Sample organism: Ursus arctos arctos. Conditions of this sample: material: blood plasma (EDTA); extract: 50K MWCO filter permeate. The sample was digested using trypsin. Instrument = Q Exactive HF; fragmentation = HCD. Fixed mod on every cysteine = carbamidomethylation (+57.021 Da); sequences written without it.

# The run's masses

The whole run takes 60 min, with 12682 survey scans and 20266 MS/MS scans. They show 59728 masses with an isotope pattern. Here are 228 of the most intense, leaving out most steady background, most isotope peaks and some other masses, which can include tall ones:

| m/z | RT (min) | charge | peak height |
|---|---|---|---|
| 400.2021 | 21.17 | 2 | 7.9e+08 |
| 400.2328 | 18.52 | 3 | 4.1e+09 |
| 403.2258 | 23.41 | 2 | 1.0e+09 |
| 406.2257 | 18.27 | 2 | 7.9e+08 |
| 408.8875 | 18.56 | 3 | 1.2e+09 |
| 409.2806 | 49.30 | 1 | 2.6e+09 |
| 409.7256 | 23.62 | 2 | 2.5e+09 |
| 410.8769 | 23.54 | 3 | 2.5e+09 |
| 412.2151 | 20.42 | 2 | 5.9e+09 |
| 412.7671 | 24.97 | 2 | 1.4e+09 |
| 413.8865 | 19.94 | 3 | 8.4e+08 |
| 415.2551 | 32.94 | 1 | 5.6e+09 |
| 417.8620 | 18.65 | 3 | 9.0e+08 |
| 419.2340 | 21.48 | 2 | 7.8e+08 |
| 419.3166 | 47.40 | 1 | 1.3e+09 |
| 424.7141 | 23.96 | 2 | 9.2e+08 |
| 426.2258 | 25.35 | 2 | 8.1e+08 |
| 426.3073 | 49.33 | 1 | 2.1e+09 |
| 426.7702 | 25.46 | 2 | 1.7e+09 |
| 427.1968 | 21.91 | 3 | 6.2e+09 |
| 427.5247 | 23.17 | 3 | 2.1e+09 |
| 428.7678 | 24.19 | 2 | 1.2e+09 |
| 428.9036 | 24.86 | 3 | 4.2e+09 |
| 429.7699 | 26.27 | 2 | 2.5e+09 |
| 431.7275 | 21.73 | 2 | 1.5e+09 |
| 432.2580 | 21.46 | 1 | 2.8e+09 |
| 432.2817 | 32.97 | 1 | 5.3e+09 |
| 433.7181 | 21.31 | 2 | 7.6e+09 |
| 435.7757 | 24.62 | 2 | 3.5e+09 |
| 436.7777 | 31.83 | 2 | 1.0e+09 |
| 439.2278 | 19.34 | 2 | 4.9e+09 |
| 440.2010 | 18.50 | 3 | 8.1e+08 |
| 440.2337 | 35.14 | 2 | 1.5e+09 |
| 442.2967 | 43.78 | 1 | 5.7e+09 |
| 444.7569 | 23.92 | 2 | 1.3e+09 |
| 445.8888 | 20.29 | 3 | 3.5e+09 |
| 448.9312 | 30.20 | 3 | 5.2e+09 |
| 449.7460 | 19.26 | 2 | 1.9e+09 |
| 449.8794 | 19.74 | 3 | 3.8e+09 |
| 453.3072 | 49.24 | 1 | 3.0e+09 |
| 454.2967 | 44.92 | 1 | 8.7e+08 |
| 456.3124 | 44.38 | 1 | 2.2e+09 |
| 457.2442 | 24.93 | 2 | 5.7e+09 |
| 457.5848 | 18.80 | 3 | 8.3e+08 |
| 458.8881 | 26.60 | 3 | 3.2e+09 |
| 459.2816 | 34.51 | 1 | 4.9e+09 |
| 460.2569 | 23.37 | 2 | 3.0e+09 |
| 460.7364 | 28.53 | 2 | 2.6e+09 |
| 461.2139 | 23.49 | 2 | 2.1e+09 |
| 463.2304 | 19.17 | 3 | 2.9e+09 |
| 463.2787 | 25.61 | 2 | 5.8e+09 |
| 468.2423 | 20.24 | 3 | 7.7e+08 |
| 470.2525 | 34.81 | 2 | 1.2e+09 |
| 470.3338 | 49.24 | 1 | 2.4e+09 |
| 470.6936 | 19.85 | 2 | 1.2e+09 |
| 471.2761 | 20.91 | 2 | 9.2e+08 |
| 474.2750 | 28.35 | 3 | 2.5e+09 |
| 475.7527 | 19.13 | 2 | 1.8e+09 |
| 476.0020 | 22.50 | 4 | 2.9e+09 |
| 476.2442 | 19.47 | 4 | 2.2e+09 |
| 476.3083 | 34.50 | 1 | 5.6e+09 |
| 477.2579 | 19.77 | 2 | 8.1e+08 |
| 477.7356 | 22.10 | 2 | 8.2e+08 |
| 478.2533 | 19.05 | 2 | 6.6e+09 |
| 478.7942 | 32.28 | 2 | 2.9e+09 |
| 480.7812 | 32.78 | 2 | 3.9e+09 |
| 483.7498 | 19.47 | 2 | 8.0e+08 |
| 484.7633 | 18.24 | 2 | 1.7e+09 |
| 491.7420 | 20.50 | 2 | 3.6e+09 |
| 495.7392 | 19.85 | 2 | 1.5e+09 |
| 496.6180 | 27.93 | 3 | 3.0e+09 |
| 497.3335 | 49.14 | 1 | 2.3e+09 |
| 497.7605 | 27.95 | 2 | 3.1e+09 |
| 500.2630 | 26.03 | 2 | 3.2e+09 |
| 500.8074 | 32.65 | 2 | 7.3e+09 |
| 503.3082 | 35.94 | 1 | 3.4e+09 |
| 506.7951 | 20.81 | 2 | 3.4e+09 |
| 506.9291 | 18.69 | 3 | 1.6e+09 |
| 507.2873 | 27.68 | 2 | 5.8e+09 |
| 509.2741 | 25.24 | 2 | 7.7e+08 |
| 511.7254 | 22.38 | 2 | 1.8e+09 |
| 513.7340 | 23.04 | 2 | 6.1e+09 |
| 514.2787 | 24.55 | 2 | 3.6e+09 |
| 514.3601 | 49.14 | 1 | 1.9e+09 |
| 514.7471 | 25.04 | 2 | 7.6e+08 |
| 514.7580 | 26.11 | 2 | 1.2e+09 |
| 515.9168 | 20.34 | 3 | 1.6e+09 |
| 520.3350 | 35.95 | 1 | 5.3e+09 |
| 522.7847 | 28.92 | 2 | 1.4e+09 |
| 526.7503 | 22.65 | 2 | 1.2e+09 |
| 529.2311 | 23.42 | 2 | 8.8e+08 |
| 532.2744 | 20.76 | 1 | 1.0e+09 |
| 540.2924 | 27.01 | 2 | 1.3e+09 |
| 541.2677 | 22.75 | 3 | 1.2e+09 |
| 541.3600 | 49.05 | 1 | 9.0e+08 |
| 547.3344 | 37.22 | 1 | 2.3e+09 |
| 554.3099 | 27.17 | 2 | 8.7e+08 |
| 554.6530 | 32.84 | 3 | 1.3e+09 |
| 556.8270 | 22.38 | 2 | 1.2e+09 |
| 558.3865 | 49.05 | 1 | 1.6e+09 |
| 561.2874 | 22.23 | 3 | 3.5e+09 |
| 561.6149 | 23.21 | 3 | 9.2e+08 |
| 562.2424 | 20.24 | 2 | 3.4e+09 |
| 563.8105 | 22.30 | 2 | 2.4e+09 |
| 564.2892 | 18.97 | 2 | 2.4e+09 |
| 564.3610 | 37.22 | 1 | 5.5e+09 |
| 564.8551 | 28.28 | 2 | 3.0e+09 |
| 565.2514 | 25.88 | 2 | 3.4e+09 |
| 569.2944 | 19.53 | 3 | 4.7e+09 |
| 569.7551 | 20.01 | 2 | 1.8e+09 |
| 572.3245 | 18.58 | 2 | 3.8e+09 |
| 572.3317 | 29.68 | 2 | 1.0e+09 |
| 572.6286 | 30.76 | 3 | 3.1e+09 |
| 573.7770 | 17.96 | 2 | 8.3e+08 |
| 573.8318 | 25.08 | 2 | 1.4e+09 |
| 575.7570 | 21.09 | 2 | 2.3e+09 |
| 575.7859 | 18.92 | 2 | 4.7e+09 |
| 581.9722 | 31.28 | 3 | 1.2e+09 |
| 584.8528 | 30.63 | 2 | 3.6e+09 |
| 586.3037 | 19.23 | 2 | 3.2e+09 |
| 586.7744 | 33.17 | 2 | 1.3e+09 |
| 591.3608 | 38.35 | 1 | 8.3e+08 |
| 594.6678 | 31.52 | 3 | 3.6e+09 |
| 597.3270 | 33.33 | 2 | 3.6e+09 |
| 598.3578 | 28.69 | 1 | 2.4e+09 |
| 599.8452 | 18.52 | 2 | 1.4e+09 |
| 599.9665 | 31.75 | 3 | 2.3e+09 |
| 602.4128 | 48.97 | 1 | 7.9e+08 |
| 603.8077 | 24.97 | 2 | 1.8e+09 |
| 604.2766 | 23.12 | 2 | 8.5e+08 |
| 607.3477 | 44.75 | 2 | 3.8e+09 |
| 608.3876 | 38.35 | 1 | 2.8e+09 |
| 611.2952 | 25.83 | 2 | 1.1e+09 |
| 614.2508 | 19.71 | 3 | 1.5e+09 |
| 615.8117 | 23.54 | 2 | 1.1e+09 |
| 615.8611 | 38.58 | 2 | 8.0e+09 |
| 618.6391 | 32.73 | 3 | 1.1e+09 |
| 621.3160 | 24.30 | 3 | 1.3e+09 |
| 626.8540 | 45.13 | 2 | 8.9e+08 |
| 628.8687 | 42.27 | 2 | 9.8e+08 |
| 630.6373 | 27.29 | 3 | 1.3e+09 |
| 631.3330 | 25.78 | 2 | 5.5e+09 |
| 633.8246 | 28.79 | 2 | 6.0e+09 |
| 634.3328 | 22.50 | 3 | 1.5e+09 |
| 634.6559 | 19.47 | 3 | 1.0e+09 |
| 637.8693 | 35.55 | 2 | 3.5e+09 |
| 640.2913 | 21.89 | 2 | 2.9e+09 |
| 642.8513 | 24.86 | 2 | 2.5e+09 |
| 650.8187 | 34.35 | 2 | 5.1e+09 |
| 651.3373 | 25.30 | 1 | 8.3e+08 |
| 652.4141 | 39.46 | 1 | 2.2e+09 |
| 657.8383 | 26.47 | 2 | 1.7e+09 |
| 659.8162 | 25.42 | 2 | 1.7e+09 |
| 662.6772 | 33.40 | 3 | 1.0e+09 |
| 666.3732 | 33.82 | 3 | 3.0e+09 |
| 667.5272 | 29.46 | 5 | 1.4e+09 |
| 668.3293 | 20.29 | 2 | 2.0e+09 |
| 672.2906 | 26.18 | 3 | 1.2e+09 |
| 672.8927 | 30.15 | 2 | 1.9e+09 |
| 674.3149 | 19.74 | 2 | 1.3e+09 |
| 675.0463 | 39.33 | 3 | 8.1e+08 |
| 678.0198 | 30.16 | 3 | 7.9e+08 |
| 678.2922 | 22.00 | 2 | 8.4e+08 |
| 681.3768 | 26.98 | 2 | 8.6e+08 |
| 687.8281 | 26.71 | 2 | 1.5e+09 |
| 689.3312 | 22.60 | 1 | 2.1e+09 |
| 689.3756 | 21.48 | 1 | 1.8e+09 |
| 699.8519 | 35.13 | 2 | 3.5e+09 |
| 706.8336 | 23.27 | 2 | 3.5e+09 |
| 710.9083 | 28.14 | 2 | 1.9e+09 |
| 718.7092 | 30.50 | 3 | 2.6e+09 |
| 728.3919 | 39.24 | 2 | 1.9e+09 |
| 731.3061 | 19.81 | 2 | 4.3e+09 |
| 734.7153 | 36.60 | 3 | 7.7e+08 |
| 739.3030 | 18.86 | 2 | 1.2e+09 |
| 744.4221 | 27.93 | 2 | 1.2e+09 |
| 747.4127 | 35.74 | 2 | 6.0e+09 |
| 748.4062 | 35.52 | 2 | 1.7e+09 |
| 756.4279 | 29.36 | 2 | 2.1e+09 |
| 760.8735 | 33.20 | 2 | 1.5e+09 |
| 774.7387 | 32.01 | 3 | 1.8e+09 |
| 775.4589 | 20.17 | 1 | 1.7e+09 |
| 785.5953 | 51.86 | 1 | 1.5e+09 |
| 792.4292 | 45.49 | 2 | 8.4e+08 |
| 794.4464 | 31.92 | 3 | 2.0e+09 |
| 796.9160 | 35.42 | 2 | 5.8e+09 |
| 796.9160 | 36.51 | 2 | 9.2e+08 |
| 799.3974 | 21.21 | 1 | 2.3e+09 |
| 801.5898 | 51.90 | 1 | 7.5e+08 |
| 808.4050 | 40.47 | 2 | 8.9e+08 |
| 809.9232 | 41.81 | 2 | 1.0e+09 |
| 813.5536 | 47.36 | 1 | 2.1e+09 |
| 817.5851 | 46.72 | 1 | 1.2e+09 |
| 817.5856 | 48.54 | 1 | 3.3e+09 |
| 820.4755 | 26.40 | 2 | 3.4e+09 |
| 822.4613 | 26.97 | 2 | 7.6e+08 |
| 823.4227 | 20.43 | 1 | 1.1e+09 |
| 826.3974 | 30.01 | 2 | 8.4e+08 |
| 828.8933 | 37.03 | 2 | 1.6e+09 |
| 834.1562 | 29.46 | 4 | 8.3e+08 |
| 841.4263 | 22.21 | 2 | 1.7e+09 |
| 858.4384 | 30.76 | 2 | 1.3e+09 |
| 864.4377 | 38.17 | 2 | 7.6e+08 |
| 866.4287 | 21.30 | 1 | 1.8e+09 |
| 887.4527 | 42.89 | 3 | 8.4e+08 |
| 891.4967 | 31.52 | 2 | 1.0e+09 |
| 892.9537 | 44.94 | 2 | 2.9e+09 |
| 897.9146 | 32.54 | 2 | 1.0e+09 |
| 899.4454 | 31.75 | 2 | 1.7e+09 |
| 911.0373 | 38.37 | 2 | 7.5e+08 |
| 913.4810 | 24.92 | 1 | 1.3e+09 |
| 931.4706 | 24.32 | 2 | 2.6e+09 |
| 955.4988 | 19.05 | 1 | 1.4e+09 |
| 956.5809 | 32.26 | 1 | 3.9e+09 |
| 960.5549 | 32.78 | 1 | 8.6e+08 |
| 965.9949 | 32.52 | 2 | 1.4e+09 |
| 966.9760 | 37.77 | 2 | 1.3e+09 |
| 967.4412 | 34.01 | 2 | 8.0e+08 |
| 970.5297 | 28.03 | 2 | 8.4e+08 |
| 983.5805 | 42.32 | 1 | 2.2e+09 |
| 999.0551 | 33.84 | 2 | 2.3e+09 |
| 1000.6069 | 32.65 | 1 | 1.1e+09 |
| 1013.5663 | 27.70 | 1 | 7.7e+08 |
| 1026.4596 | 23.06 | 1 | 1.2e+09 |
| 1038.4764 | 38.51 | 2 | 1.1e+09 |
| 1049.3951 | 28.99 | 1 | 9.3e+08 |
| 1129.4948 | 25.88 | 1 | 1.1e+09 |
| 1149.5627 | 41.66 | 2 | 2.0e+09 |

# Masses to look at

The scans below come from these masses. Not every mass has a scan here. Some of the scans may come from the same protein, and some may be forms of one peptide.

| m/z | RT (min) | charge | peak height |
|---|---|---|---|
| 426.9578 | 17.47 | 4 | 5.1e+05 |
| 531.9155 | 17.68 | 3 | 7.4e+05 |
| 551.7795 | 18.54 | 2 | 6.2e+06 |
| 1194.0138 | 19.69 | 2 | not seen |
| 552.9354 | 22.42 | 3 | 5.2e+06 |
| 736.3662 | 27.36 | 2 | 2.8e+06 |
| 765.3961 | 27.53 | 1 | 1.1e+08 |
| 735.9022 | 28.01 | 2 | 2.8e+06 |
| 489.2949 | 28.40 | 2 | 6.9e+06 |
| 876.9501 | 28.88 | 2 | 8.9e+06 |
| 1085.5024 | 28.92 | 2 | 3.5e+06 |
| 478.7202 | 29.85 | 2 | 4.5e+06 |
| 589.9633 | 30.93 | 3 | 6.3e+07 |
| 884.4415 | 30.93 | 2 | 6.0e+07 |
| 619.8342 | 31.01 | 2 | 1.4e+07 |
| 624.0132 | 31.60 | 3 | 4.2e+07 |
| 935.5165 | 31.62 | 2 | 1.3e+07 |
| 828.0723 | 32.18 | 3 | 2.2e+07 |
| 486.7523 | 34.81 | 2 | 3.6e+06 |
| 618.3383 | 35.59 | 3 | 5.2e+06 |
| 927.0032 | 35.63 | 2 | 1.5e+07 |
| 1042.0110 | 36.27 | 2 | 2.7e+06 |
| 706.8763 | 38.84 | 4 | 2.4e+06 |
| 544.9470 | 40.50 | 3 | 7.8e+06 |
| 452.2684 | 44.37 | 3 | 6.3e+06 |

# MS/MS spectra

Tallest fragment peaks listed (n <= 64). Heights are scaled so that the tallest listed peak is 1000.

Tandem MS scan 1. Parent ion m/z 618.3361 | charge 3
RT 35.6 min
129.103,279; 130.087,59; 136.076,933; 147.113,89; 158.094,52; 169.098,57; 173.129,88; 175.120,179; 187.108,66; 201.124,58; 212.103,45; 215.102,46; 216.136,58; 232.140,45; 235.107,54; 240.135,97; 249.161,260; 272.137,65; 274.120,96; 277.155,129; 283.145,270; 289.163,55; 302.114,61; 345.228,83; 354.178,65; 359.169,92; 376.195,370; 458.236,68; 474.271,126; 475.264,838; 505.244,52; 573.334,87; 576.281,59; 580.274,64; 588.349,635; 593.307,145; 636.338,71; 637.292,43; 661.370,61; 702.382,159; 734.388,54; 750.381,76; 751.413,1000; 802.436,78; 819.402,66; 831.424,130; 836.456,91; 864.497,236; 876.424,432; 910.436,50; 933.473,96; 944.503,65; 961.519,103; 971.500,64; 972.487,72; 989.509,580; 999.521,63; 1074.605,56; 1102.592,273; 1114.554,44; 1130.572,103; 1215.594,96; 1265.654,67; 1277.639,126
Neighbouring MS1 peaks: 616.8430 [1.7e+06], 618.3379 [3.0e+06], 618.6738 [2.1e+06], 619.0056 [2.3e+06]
Interpreted peaks: {"175.120": "y1", "289.163": "y2", "376.195": "y3", "475.264": "y4", "588.349": "y5", "751.413": "y6", "864.497": "y7", "240.135": "b2", "169.098": "b3²⁺", "593.307": "b6", "819.402": "b8", "876.424": "b9", "989.509": "b10", "1102.592": "b11", "1265.654": "b12", "158.094": "y1-NH3", "272.137": "y2-NH3", "359.169": "y3-NH3", "458.236": "y4-NH3", "734.388": "y6-NH3", "505.244": "b5-NH3", "576.281": "b6-NH3", "971.500": "b10-H2O", "972.487": "b10-NH3", "961.519": "a10", "1074.605": "a11", "187.108": "internal-VS", "249.161": "internal-IY-CO", "277.155": "internal-IY", "354.178": "internal-PGQA", "580.274": "internal-PGQAPE", "136.076": "imm(Y)"}
First choice: [-17.0265]-QKPGQAPEGLIYLVSNR, probability 99%

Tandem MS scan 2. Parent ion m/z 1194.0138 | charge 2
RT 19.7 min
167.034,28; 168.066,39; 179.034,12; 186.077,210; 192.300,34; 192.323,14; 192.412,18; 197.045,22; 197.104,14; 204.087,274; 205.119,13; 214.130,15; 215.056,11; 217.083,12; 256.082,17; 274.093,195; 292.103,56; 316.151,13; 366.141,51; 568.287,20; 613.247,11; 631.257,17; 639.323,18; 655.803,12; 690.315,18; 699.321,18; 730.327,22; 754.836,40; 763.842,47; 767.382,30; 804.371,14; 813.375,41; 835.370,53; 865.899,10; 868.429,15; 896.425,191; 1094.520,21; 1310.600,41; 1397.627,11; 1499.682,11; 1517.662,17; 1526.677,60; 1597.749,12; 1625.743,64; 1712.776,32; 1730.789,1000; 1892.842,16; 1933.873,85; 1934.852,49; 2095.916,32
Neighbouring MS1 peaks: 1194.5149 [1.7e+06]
Interpreted peaks: {"205.119": "y2", "835.370": "y8", "1517.662": "y15", "214.130": "b2", "568.287": "b5", "639.323": "b6", "767.382": "b8", "896.425": "b9", "1094.520": "b11", "1310.600": "b13", "655.803": "b13²⁺", "1397.627": "b14", "699.321": "b14²⁺", "1526.677": "b15", "763.842": "b15²⁺", "1625.743": "b16", "813.375": "b16²⁺", "316.151": "y3-H2O", "197.104": "b2-NH3", "690.315": "b14-H2O²⁺", "754.836": "b15-H2O²⁺", "804.371": "b16-H2O²⁺", "868.429": "a9", "1597.749": "a16", "168.066": "HexNAc-2H2O", "186.077": "HexNAc-H2O", "204.087": "HexNAc", "274.093": "NeuAc-H2O", "292.103": "NeuAc", "366.141": "HexHexNAc", "865.899": "Y0²⁺", "1730.789": "Y0", "1933.873": "Y1", "217.083": "internal-SE", "631.257": "internal-PTSESE"}
First choice: GRPQEAGAEPTSESEVS, carrying O-linked sugar of composition HexNAc1Hex1NeuAc1 (+656.228 Da) at an undetermined site, probability 90%

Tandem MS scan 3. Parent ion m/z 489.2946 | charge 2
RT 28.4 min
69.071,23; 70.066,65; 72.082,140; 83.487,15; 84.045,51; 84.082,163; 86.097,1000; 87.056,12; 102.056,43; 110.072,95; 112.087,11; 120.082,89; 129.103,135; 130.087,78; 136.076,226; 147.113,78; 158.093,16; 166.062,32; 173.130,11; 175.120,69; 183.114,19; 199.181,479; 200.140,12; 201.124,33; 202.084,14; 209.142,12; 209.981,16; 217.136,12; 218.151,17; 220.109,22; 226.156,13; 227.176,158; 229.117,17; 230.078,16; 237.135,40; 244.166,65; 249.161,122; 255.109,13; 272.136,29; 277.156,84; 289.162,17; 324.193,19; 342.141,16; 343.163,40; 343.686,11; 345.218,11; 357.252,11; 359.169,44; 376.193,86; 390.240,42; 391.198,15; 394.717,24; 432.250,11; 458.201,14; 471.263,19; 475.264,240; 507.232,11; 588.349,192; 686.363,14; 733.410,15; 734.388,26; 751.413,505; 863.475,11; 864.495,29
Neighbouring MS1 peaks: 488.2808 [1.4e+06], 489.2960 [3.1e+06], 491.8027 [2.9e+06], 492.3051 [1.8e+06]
Compared with scan 1, the neutral mass is about 875.41 Da lighter. Shared peaks include that scan's y1, y2, y3, y4, y5, y6 and y7. Shifted by that mass: that scan's b11 to 227.176 (b2 here), b12 to 390.240 (b3 here).
Interpreted peaks: {"175.120": "y1", "289.162": "y2", "376.193": "y3", "475.264": "y4", "588.349": "y5", "751.413": "y6", "864.495": "y7", "227.176": "b2", "390.240": "b3", "158.093": "y1-NH3", "272.136": "y2-NH3", "359.169": "y3-NH3", "734.388": "y6-NH3", "199.181": "a2", "202.084": "internal-SN", "249.161": "internal-IY-CO", "277.156": "internal-IY", "72.082": "imm(V)", "86.097": "imm(L/I)", "87.056": "imm(N)", "112.087": "imm(R-NH3)", "136.076": "imm(Y)"}
First choice: LIYLVSNR, probability 99%

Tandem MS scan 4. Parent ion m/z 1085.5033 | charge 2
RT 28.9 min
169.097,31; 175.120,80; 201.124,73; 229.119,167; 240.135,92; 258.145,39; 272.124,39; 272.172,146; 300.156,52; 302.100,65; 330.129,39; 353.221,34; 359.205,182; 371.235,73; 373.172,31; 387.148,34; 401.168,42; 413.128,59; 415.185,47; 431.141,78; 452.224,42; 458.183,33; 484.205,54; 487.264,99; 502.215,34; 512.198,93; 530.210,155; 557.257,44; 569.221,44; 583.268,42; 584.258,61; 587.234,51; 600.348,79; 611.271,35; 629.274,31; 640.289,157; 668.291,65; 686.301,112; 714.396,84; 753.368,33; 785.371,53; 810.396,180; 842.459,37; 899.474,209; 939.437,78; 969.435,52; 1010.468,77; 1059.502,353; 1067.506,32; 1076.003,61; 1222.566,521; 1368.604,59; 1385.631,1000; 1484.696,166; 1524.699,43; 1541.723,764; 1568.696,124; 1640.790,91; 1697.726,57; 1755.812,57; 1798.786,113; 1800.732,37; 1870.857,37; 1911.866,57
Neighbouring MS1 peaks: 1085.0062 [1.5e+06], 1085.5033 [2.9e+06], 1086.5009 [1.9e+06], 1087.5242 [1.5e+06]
Interpreted peaks: {"175.120": "y1", "272.172": "y2", "359.205": "y3", "487.264": "y4", "600.348": "y5", "714.396": "y6", "899.474": "y8", "1059.502": "y9", "1222.566": "y10", "1385.631": "y11", "1484.696": "y12", "1541.723": "y13", "1640.790": "y14", "1755.812": "y15", "1870.857": "y16", "229.119": "b2", "300.156": "b3", "415.185": "b4", "530.210": "b5", "629.274": "b6", "686.301": "b7", "785.371": "b8", "1368.604": "y11-NH3", "1524.699": "y13-NH3", "512.198": "b5-H2O", "611.271": "b6-H2O", "668.291": "b7-H2O", "201.124": "a2", "502.215": "a5", "272.124": "internal-DVG", "302.100": "internal-ADD", "330.129": "internal-DDV", "401.168": "internal-ADDV", "431.141": "internal-EADD"}
First choice: VEADDVGVYYCGQNLQSPR, probability 99%

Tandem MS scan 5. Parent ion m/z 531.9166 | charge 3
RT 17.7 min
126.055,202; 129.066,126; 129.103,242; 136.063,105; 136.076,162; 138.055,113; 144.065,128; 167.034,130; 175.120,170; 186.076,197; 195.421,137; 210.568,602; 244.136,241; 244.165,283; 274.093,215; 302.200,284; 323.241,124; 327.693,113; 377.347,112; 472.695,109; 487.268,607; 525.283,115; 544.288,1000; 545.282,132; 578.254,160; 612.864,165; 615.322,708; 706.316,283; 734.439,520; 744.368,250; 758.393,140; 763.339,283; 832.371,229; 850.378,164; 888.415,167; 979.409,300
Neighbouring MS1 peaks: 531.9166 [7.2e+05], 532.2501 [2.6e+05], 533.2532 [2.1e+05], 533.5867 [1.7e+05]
Interpreted peaks: {"175.120": "y1", "487.268": "y4", "244.136": "y4²⁺", "544.288": "y5", "615.322": "y6", "744.368": "y7", "888.415": "y9", "578.254": "b4", "706.316": "b5", "763.339": "b6", "850.378": "b7", "979.409": "b8", "832.371": "b7-H2O", "129.066": "internal-AG", "136.076": "imm(Y)"}
First choice: YREEQGSEAGPQSR, probability 99%

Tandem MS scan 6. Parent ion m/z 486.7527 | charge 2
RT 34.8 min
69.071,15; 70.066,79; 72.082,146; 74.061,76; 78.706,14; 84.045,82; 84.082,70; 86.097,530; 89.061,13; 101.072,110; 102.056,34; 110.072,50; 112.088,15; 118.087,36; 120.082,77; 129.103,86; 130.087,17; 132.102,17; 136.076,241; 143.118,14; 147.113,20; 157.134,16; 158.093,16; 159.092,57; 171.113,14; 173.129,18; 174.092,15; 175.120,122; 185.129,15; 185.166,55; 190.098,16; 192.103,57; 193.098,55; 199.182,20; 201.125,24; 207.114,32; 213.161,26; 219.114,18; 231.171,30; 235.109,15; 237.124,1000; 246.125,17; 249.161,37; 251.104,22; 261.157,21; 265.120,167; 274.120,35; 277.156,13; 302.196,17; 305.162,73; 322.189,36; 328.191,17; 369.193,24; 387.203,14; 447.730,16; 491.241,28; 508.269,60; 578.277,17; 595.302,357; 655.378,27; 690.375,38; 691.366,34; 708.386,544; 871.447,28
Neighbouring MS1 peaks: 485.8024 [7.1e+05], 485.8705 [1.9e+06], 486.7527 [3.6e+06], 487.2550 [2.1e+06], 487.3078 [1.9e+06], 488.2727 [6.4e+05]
Interpreted peaks: {"175.120": "y1", "322.189": "y2", "508.269": "y3", "595.302": "y4", "708.386": "y5", "871.447": "y6", "265.120": "b2", "158.093": "y1-NH3", "305.162": "y2-NH3", "491.241": "y3-NH3", "578.277": "y4-NH3", "690.375": "y5-H2O", "691.366": "y5-NH3", "74.061": "a1", "237.124": "a2", "173.129": "internal-LS-CO", "201.125": "internal-LS", "246.125": "internal-SW-CO", "249.161": "internal-YL-CO", "274.120": "internal-SW", "277.156": "internal-YL", "369.193": "internal-LSW-H2O", "387.203": "internal-LSW", "86.097": "imm(L/I)", "112.088": "imm(R-NH3)", "120.082": "imm(F)", "136.076": "imm(Y)", "159.092": "imm(W)"}
First choice: TYLSWFR, probability 99%

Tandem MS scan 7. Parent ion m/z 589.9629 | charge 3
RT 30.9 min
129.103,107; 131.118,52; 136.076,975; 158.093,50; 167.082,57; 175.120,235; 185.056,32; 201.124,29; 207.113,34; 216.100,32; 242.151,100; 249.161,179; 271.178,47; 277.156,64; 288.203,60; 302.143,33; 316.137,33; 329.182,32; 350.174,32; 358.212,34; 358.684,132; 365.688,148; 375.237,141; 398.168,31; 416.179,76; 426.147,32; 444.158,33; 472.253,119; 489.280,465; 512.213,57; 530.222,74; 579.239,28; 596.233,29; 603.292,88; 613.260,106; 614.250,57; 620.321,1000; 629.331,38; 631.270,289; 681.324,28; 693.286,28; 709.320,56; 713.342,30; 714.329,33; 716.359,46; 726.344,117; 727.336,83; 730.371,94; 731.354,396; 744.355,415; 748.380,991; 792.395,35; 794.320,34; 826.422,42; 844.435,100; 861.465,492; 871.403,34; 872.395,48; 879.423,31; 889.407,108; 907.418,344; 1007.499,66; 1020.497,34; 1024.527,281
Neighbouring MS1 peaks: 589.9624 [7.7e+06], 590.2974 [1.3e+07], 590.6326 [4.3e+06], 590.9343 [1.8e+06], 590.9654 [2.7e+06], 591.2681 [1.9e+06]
Interpreted peaks: {"175.120": "y1", "288.203": "y2", "375.237": "y3", "489.280": "y4", "620.321": "y5", "748.380": "y6", "861.465": "y7", "1024.527": "y8", "416.179": "b4", "530.222": "b5", "631.270": "b6", "316.137": "b6²⁺", "744.355": "b7", "907.418": "b8", "1020.497": "b9", "158.093": "y1-NH3", "271.178": "y2-NH3", "358.212": "y3-NH3", "472.253": "y4-NH3", "603.292": "y5-NH3", "730.371": "y6-H2O", "731.354": "y6-NH3", "365.688": "y6-H2O²⁺", "844.435": "y7-NH3", "1007.499": "y8-NH3", "398.168": "b4-H2O", "512.213": "b5-H2O", "613.260": "b6-H2O", "726.344": "b7-H2O", "889.407": "b8-H2O", "716.359": "a7", "879.423": "a8", "201.124": "internal-SL", "216.100": "internal-NT", "242.151": "internal-LQ", "249.161": "internal-LY-CO", "277.156": "internal-LY", "329.182": "internal-NTL", "136.076": "imm(Y)"}
First choice: DN[+0.9840]GKNTLYLQMNSLR, probability 95%

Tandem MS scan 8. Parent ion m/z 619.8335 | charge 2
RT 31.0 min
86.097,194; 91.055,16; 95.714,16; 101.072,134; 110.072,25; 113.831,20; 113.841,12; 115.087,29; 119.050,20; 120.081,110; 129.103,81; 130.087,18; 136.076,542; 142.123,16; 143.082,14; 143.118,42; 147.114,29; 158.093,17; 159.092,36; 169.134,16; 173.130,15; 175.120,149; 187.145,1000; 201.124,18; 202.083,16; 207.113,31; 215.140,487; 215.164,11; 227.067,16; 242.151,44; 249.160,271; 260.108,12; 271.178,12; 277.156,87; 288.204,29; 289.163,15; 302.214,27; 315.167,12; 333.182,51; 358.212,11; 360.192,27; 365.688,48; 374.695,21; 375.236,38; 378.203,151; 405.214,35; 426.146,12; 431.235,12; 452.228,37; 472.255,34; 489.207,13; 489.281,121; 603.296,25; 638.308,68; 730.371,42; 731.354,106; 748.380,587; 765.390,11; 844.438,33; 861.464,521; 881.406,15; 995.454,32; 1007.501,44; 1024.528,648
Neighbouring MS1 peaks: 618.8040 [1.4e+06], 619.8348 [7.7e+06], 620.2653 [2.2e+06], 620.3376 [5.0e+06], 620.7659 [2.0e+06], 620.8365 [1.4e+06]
Relative to scan 7, this peptide measures about 529.21 Da lighter. Recurring here: scan 7's y1, y2, y3, y4, y6, y7 and y8. Moved by the same mass: that scan's b7 to 215.140 (b2 here), b8 to 378.203 (b3 here).
Interpreted peaks: {"175.120": "y1", "288.204": "y2", "375.236": "y3", "489.281": "y4", "748.380": "y6", "374.695": "y6²⁺", "861.464": "y7", "431.235": "y7²⁺", "1024.528": "y8", "215.140": "b2", "378.203": "b3", "158.093": "y1-NH3", "271.178": "y2-NH3", "358.212": "y3-NH3", "472.255": "y4-NH3", "603.296": "y5-NH3", "730.371": "y6-H2O", "731.354": "y6-NH3", "365.688": "y6-H2O²⁺", "844.438": "y7-NH3", "1007.501": "y8-NH3", "360.192": "b3-H2O", "187.145": "a2", "173.130": "internal-SL-CO", "201.124": "internal-SL", "202.083": "internal-NS", "242.151": "internal-LQ", "249.160": "internal-LY-CO", "260.108": "internal-QM", "277.156": "internal-LY", "315.167": "internal-NSL", "405.214": "internal-YLQ", "86.097": "imm(L/I)", "101.072": "imm(Q)", "136.076": "imm(Y)"}
First choice: TLYLQMNSLR, probability 99%

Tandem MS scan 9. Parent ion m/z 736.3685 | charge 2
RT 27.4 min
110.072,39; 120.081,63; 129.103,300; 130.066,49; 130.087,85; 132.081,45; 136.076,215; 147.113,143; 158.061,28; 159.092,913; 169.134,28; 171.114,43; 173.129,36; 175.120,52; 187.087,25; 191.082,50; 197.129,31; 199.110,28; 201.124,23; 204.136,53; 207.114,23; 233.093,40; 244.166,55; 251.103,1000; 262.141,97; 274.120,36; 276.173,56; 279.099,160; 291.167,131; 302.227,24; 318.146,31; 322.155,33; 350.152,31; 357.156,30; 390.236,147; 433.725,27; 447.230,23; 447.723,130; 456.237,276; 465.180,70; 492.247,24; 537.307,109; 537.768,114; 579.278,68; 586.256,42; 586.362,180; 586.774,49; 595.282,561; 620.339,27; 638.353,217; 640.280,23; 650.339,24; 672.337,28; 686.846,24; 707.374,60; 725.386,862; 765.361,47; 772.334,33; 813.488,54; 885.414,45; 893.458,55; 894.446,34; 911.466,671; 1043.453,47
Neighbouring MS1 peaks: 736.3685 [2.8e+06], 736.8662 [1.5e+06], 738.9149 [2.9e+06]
Interpreted peaks: no assignments
First choice: not identified

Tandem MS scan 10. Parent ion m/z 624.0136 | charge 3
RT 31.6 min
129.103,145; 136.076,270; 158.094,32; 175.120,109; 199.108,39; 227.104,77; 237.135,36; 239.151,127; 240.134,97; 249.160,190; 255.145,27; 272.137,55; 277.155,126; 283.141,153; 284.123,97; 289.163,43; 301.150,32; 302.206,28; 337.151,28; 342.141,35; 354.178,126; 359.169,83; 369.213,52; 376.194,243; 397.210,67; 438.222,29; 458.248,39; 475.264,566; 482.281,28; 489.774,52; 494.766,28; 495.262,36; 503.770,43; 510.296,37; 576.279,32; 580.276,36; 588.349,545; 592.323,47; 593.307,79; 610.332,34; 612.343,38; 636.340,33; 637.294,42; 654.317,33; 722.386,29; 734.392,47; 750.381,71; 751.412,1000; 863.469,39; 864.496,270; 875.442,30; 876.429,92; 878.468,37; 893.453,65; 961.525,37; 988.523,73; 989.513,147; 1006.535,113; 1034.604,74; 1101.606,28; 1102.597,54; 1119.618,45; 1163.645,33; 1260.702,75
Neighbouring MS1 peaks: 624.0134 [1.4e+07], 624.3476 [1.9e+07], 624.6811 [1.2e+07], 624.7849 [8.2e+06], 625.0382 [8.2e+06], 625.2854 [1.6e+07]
Relative to scan 1, this peptide measures about 17.03 Da heavier. Recurring here: scan 1's y1, y2, y3, y4, y5, y6 and y7. Shifted by that mass: that scan's b6 to 610.332, b9 to 893.453, b10 to 1006.535, b11 to 1119.618.
Interpreted peaks: {"175.120": "y1", "289.163": "y2", "376.194": "y3", "475.264": "y4", "588.349": "y5", "751.412": "y6", "864.496": "y7", "1034.604": "y9", "1163.645": "y10", "1260.702": "y11", "610.332": "b6", "893.453": "b9", "1006.535": "b10", "503.770": "b10²⁺", "1119.618": "b11", "158.094": "y1-NH3", "272.137": "y2-NH3", "359.169": "y3-NH3", "734.392": "y6-NH3", "239.151": "b2-H2O", "240.134": "b2-NH3", "592.323": "b6-H2O", "593.307": "b6-NH3", "875.442": "b9-H2O", "876.429": "b9-NH3", "438.222": "b9-H2O²⁺", "988.523": "b10-H2O", "989.513": "b10-NH3", "494.766": "b10-H2O²⁺", "495.262": "b10-NH3²⁺", "1101.606": "b11-H2O", "1102.597": "b11-NH3", "199.108": "internal-PE-CO", "227.104": "internal-PE", "249.160": "internal-IY-CO", "277.155": "internal-IY", "283.141": "internal-PGQ", "284.123": "internal-PEG", "301.150": "internal-VSN", "354.178": "internal-PGQA", "397.210": "internal-PEGL", "510.296": "internal-PEGLI", "580.276": "internal-PGQAPE", "136.076": "imm(Y)"}
First choice: QKPGQAPEGLIYLVSNR, probability 99%

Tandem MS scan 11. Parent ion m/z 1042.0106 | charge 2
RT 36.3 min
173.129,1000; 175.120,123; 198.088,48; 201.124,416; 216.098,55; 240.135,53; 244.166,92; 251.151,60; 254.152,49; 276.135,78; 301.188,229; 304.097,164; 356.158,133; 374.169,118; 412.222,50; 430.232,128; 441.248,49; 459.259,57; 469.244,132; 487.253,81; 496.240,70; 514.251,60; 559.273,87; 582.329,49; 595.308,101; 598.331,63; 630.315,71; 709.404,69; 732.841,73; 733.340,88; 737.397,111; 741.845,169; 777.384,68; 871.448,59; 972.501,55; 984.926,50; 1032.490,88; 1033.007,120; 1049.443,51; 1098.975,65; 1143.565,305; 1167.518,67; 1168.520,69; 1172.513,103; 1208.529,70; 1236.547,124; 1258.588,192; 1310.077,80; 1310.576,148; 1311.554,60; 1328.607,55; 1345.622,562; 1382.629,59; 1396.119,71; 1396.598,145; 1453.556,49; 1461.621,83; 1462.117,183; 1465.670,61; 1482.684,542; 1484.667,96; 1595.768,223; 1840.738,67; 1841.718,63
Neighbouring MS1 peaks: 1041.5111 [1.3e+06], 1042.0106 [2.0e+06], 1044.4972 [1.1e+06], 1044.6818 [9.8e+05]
Interpreted peaks: {"175.120": "y1", "595.308": "y4", "871.448": "y6", "972.501": "y7", "1143.565": "y9", "1258.588": "y10", "1345.622": "y11", "1482.684": "y12", "741.845": "y12²⁺", "1595.768": "y13", "374.169": "b4", "487.253": "b5", "737.397": "b7", "1328.607": "y11-NH3", "732.841": "y12-H2O²⁺", "356.158": "b4-H2O", "469.244": "b5-H2O", "582.329": "b6-H2O", "459.259": "a5", "709.404": "a7", "1033.007": "prec-NH3²⁺", "173.129": "internal-SL-CO", "198.088": "internal-SQ-H2O", "201.124": "internal-SL", "216.098": "internal-SQ", "251.151": "internal-LH", "733.340": "y12-H2O²⁺ iso1"}
First choice: ASQSLLHSN[+0.9840]GNTYLSWFR via the M+1 peak, probability 90%

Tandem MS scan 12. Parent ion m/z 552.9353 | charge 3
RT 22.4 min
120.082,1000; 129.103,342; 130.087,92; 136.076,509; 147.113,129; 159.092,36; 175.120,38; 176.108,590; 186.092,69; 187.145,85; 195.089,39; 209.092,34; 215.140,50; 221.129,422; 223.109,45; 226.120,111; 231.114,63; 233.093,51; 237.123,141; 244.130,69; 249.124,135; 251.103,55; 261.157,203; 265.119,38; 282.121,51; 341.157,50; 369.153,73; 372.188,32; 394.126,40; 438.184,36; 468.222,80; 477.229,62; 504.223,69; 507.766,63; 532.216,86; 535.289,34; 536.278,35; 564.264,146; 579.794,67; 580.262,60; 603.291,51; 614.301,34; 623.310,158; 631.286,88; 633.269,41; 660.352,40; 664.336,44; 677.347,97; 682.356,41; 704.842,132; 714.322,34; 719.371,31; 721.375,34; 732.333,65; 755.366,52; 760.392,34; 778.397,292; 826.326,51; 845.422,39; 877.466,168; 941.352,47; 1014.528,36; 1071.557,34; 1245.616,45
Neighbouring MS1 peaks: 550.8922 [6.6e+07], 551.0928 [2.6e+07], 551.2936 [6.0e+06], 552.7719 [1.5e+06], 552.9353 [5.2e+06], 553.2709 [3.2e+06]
Interpreted peaks: {"147.113": "y1", "261.157": "y2", "477.229": "y4", "564.264": "y5", "677.347": "y6", "778.397": "y7", "877.466": "y8", "1014.528": "y9", "507.766": "y9²⁺", "536.278": "y10²⁺", "579.794": "y11²⁺", "1245.616": "y12", "623.310": "y12²⁺", "704.842": "y13²⁺", "755.366": "y14²⁺", "249.124": "b2", "129.103": "y1-H2O", "130.087": "y1-NH3", "244.130": "y2-NH3", "372.188": "y3-H2O", "760.392": "y7-H2O", "614.301": "y12-H2O²⁺", "231.114": "b2-H2O", "221.129": "a2", "187.145": "internal-TL-CO", "195.089": "internal-GH", "215.140": "internal-TL", "223.109": "internal-YS-CO", "233.093": "internal-YS-H2O", "237.123": "internal-TY-CO", "251.103": "internal-YS", "265.119": "internal-TY", "282.121": "internal-SGH", "369.153": "internal-SSGH", "120.082": "imm(F)", "136.076": "imm(Y)"}
First choice: FTYSSGHVTLSSENK, probability 99%

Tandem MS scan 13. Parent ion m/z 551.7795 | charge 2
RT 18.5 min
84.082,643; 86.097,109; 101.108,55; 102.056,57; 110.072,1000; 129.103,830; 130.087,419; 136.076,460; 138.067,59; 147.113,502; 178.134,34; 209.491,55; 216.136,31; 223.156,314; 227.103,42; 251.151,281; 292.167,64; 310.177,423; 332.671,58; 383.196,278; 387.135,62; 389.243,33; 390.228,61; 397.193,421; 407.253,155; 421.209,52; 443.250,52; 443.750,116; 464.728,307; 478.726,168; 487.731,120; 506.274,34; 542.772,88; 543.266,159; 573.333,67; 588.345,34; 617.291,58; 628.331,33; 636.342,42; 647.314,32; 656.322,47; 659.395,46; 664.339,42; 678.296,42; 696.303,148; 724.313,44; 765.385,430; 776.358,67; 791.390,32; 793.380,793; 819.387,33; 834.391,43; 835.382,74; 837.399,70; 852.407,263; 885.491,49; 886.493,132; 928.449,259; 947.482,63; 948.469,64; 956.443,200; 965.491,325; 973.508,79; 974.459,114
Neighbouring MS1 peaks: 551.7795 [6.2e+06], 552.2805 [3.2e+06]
Interpreted peaks: {"147.113": "y1", "310.177": "y2", "696.303": "y5", "852.407": "y6", "965.491": "y7", "251.151": "b2", "407.253": "b3", "664.339": "b5", "332.671": "b5²⁺", "793.380": "b6", "397.193": "b6²⁺", "956.443": "b7", "478.726": "b7²⁺", "129.103": "y1-H2O", "130.087": "y1-NH3", "292.167": "y2-H2O", "421.209": "y3-H2O", "678.296": "y5-H2O", "834.391": "y6-H2O", "835.382": "y6-NH3", "947.482": "y7-H2O", "948.469": "y7-NH3", "389.243": "b3-H2O", "390.228": "b3-NH3", "647.314": "b5-NH3", "776.358": "b6-NH3", "223.156": "a2", "636.342": "a5", "765.385": "a6", "928.449": "a7", "542.772": "prec-H2O²⁺", "543.266": "prec-NH3²⁺", "387.135": "internal-PCE", "84.082": "imm(K-NH3)", "86.097": "imm(L/I)", "101.108": "imm(K)", "102.056": "imm(E)", "110.072": "imm(H)", "136.076": "imm(Y)"}
First choice: HLRPCEYK, probability 99%

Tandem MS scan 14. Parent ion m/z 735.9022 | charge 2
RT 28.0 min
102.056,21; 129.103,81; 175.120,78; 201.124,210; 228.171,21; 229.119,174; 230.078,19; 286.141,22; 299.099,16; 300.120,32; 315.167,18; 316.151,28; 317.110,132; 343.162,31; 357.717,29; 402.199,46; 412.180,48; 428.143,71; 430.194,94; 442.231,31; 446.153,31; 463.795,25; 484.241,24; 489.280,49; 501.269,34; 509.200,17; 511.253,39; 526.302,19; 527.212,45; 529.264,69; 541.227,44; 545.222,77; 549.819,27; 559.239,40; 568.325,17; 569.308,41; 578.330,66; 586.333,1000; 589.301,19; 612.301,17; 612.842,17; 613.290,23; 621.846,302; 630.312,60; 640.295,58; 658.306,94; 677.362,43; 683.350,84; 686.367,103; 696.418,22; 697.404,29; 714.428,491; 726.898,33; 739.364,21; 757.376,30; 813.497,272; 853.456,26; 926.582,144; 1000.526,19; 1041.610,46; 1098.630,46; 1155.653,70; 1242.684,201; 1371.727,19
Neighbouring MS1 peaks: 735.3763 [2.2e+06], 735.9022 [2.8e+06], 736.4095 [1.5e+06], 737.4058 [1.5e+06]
Interpreted peaks: {"175.120": "y1", "489.280": "y5", "586.333": "y6", "714.428": "y7", "357.717": "y7²⁺", "813.497": "y8", "926.582": "y9", "463.795": "y9²⁺", "1041.610": "y10", "1098.630": "y11", "549.819": "y11²⁺", "1155.653": "y12", "578.330": "y12²⁺", "1242.684": "y13", "621.846": "y13²⁺", "1371.727": "y14", "686.367": "y14²⁺", "229.119": "b2", "316.151": "b3", "430.194": "b5", "545.222": "b6", "658.306": "b7", "757.376": "b8", "568.325": "y6-H2O", "569.308": "y6-NH3", "696.418": "y7-H2O", "697.404": "y7-NH3", "612.842": "y13-H2O²⁺", "677.362": "y14-H2O²⁺", "412.180": "b5-H2O", "527.212": "b6-H2O", "640.295": "b7-H2O", "739.364": "b8-H2O", "201.124": "a2", "402.199": "a5", "630.312": "a7", "726.898": "prec-H2O²⁺", "228.171": "internal-VK", "230.078": "internal-GGD", "286.141": "internal-GDL", "315.167": "internal-GGSL", "317.110": "internal-SGGD", "343.162": "internal-GGDL", "102.056": "imm(E)"}
First choice: VESGGDLVKPGGSLR, probability 99%

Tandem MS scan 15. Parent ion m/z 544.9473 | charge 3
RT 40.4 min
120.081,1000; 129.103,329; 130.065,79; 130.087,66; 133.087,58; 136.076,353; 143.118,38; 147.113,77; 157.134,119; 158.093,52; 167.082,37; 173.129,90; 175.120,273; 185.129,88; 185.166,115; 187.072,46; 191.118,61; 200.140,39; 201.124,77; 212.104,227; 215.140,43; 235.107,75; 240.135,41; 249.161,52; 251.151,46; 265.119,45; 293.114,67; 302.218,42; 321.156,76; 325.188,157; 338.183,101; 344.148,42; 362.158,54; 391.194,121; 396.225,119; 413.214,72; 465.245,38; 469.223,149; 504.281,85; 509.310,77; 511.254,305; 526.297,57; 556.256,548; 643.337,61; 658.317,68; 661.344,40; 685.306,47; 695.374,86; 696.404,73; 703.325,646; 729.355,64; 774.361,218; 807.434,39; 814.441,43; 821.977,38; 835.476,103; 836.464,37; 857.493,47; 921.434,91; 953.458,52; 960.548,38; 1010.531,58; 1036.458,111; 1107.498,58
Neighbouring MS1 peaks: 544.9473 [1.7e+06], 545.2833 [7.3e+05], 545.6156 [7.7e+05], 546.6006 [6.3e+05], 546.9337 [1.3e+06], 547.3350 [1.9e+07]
Interpreted peaks: no assignments
First choice: unassigned

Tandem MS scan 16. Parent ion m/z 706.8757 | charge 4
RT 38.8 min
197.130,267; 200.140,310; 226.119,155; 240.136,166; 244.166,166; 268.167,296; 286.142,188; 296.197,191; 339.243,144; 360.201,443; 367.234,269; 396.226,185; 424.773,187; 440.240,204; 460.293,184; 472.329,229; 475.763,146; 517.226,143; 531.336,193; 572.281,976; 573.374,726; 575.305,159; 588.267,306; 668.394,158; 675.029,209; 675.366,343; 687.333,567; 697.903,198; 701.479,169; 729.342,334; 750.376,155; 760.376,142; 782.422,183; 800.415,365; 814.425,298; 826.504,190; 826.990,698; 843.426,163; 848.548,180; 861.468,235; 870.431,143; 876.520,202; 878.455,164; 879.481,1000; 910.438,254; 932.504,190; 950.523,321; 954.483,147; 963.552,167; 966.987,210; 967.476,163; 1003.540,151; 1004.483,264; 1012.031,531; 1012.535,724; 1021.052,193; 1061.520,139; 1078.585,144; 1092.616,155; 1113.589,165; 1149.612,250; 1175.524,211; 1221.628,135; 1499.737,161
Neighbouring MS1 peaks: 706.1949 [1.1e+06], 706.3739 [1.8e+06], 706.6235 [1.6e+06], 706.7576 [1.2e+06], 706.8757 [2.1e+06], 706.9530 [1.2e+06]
Interpreted peaks: no assignments
First choice: none found

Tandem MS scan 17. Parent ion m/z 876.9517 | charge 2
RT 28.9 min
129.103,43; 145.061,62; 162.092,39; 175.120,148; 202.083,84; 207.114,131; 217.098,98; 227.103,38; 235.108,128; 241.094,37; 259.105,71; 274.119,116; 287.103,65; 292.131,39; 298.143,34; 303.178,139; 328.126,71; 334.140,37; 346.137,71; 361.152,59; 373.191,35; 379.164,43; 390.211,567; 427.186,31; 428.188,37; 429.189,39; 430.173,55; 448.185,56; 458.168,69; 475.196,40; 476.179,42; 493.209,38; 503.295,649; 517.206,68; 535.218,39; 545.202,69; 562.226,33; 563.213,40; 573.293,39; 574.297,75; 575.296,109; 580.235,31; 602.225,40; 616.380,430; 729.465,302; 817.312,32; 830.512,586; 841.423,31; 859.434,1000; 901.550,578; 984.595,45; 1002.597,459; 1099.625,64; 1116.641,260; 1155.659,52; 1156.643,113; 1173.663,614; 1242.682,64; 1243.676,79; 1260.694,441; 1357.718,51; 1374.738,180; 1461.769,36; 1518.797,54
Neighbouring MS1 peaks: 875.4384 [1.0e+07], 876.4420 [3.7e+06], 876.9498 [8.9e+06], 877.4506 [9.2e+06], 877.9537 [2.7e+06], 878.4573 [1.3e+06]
Interpreted peaks: {"175.120": "y1", "303.178": "y3", "390.211": "y4", "503.295": "y5", "616.380": "y6", "729.465": "y7", "830.512": "y8", "901.550": "y9", "1002.597": "y10", "1116.641": "y11", "1173.663": "y12", "1260.694": "y13", "1374.738": "y14", "1461.769": "y15", "1518.797": "y16", "235.108": "b2", "292.131": "b3", "379.164": "b4", "493.209": "b5", "580.235": "b6", "984.595": "y10-H2O", "1099.625": "y11-NH3", "1155.659": "y12-H2O", "1156.643": "y12-NH3", "1242.682": "y13-H2O", "1243.676": "y13-NH3", "1357.718": "y14-NH3", "217.098": "b2-H2O", "274.119": "b3-H2O", "361.152": "b4-H2O", "475.196": "b5-H2O", "476.179": "b5-NH3", "562.226": "b6-H2O", "563.213": "b6-NH3", "207.114": "a2", "145.061": "internal-SG", "202.083": "internal-SN", "241.094": "internal-GSN-H2O", "259.105": "internal-GSN", "346.137": "internal-SGSN"}
First choice: FSGSNSGNTATLLISGAR, probability 75%

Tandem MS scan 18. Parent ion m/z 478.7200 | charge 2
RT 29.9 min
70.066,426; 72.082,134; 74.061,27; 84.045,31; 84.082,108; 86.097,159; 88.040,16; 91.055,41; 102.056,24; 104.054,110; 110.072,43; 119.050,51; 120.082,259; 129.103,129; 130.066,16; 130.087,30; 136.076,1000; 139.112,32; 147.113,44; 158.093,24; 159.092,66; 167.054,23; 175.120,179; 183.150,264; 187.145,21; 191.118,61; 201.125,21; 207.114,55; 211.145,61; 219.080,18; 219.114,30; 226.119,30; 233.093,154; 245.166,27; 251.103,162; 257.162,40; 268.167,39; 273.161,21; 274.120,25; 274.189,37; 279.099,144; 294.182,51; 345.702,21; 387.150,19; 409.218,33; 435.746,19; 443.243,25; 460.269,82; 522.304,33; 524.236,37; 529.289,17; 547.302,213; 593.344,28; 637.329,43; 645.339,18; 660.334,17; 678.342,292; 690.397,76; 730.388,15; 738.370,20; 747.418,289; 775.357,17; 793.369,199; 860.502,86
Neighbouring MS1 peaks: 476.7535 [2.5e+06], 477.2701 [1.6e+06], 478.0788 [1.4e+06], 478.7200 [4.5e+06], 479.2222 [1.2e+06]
Interpreted peaks: {"175.120": "y1", "274.189": "y2", "460.269": "y3", "547.302": "y4", "678.342": "y5", "793.369": "y6", "279.099": "b2", "158.093": "y1-NH3", "257.162": "y2-NH3", "443.243": "y3-NH3", "529.289": "y4-H2O", "660.334": "y5-H2O", "775.357": "y6-H2O", "251.103": "a2", "219.080": "internal-MS", "274.120": "internal-SW", "72.082": "imm(V)", "88.040": "imm(D)", "104.054": "imm(M)", "136.076": "imm(Y)", "159.092": "imm(W)"}
First choice: YDMSWVR, probability 99%

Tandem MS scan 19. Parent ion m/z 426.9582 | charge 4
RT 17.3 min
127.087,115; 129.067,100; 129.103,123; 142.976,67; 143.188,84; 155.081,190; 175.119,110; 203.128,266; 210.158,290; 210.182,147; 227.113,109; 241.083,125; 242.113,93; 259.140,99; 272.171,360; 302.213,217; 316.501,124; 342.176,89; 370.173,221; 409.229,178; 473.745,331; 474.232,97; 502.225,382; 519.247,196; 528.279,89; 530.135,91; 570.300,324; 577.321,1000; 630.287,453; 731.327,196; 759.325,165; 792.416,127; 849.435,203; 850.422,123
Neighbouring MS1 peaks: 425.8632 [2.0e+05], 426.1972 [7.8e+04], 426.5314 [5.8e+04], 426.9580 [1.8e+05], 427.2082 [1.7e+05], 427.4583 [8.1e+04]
Interpreted peaks: {"175.119": "y1", "272.171": "y2", "409.229": "y3", "577.321": "y5", "792.416": "y7", "849.435": "y8", "473.745": "y9²⁺", "731.327": "y13²⁺", "502.225": "b4", "630.287": "b5", "759.325": "b6", "227.113": "b2-NH3", "474.232": "a4", "127.087": "internal-PG-CO", "155.081": "internal-PG", "242.113": "internal-PGS", "370.173": "internal-PGSQ"}
First choice: SREEQEPGSQPAHPR, probability 99%

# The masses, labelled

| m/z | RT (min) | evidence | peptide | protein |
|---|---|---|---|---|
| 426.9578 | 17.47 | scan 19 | SREEQEPGSQPAHPR | DBNL |
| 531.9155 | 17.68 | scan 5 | YREEQGSEAGPQSR | DBNL |
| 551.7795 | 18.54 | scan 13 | HLRPCEYK | KNG1 |
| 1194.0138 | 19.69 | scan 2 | GRPQEAGAEPTSESEVS and O-linked sugar of composition HexNAc1Hex1NeuAc1 (+656.228 Da), position not fixed by the fragments | KNG1 |
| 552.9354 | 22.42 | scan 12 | FTYSSGHVTLSSENK | Complement C5 (A0A452QL31) |
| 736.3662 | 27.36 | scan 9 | no label | - |
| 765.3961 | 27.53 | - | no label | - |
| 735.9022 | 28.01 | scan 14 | VESGGDLVKPGGSLR | Ig-like domain-containing protein (A0A452Q8Q7) |
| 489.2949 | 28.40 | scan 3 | LIYLVSNR | Ig-like domain-containing protein (A0A452TSE4) |
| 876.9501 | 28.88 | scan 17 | FSGSNSGNTATLLISGAR (uncertain) | - |
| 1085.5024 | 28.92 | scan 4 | VEADDVGVYYCGQNLQSPR | Ig-like domain-containing protein (A0A452TSE4) |
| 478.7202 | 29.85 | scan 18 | YDMSWVR | a variant or close relative of Ig-like domain-containing protein (A0A452Q8Q7) |
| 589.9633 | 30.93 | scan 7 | DN[+0.9840]GKNTLYLQMNSLR | Ig-like domain-containing protein (A0A452Q8Q7) |
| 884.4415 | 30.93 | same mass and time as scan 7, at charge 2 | DN[+0.9840]GKNTLYLQMNSLR | Ig-like domain-containing protein (A0A452Q8Q7) |
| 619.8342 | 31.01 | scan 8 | TLYLQMNSLR | Ig-like domain-containing protein (A0A452Q8Q7) |
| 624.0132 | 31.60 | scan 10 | QKPGQAPEGLIYLVSNR | Ig-like domain-containing protein (A0A452TSE4) |
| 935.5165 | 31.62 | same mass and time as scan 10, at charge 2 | QKPGQAPEGLIYLVSNR | Ig-like domain-containing protein (A0A452TSE4) |
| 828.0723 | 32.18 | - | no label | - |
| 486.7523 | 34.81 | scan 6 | TYLSWFR | Ig-like domain-containing protein (A0A452TSE4) |
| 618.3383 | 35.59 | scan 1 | [-17.0265]-QKPGQAPEGLIYLVSNR | Ig-like domain-containing protein (A0A452TSE4) |
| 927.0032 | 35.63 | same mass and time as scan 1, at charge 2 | [-17.0265]-QKPGQAPEGLIYLVSNR | Ig-like domain-containing protein (A0A452TSE4) |
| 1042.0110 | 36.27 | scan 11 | ASQSLLHSN[+0.9840]GNTYLSWFR via the M+1 peak | Ig-like domain-containing protein (A0A452TSE4) |
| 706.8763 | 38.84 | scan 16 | no label | - |
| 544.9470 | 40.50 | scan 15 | no label | - |
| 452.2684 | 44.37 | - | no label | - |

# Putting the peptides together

- Scans 1, 3, 4, 6, 10 and 11: 5 peptides of Ig-like domain-containing protein (A0A452TSE4, Ursus maritimus). These scans cover residues 45-79 and 103-121 of its 151 residues.
- Scans 2 and 13: 2 peptides of Thiol proteinase inhibitor (KNG1, A0A384D8Y8, Ursus maritimus). These scans cover residues 401-425 of its 425 residues.
- Scans 5 and 19: 2 peptides of Drebrin-like protein (DBNL, A0A452QJ97, Ursus americanus). These scans cover residues 224-237 and 248-262 of its 438 residues.
- Scans 7, 8, 14 and 18: 4 peptides of Ig-like domain-containing protein (A0A452Q8Q7, Ursus americanus) or of its close relatives.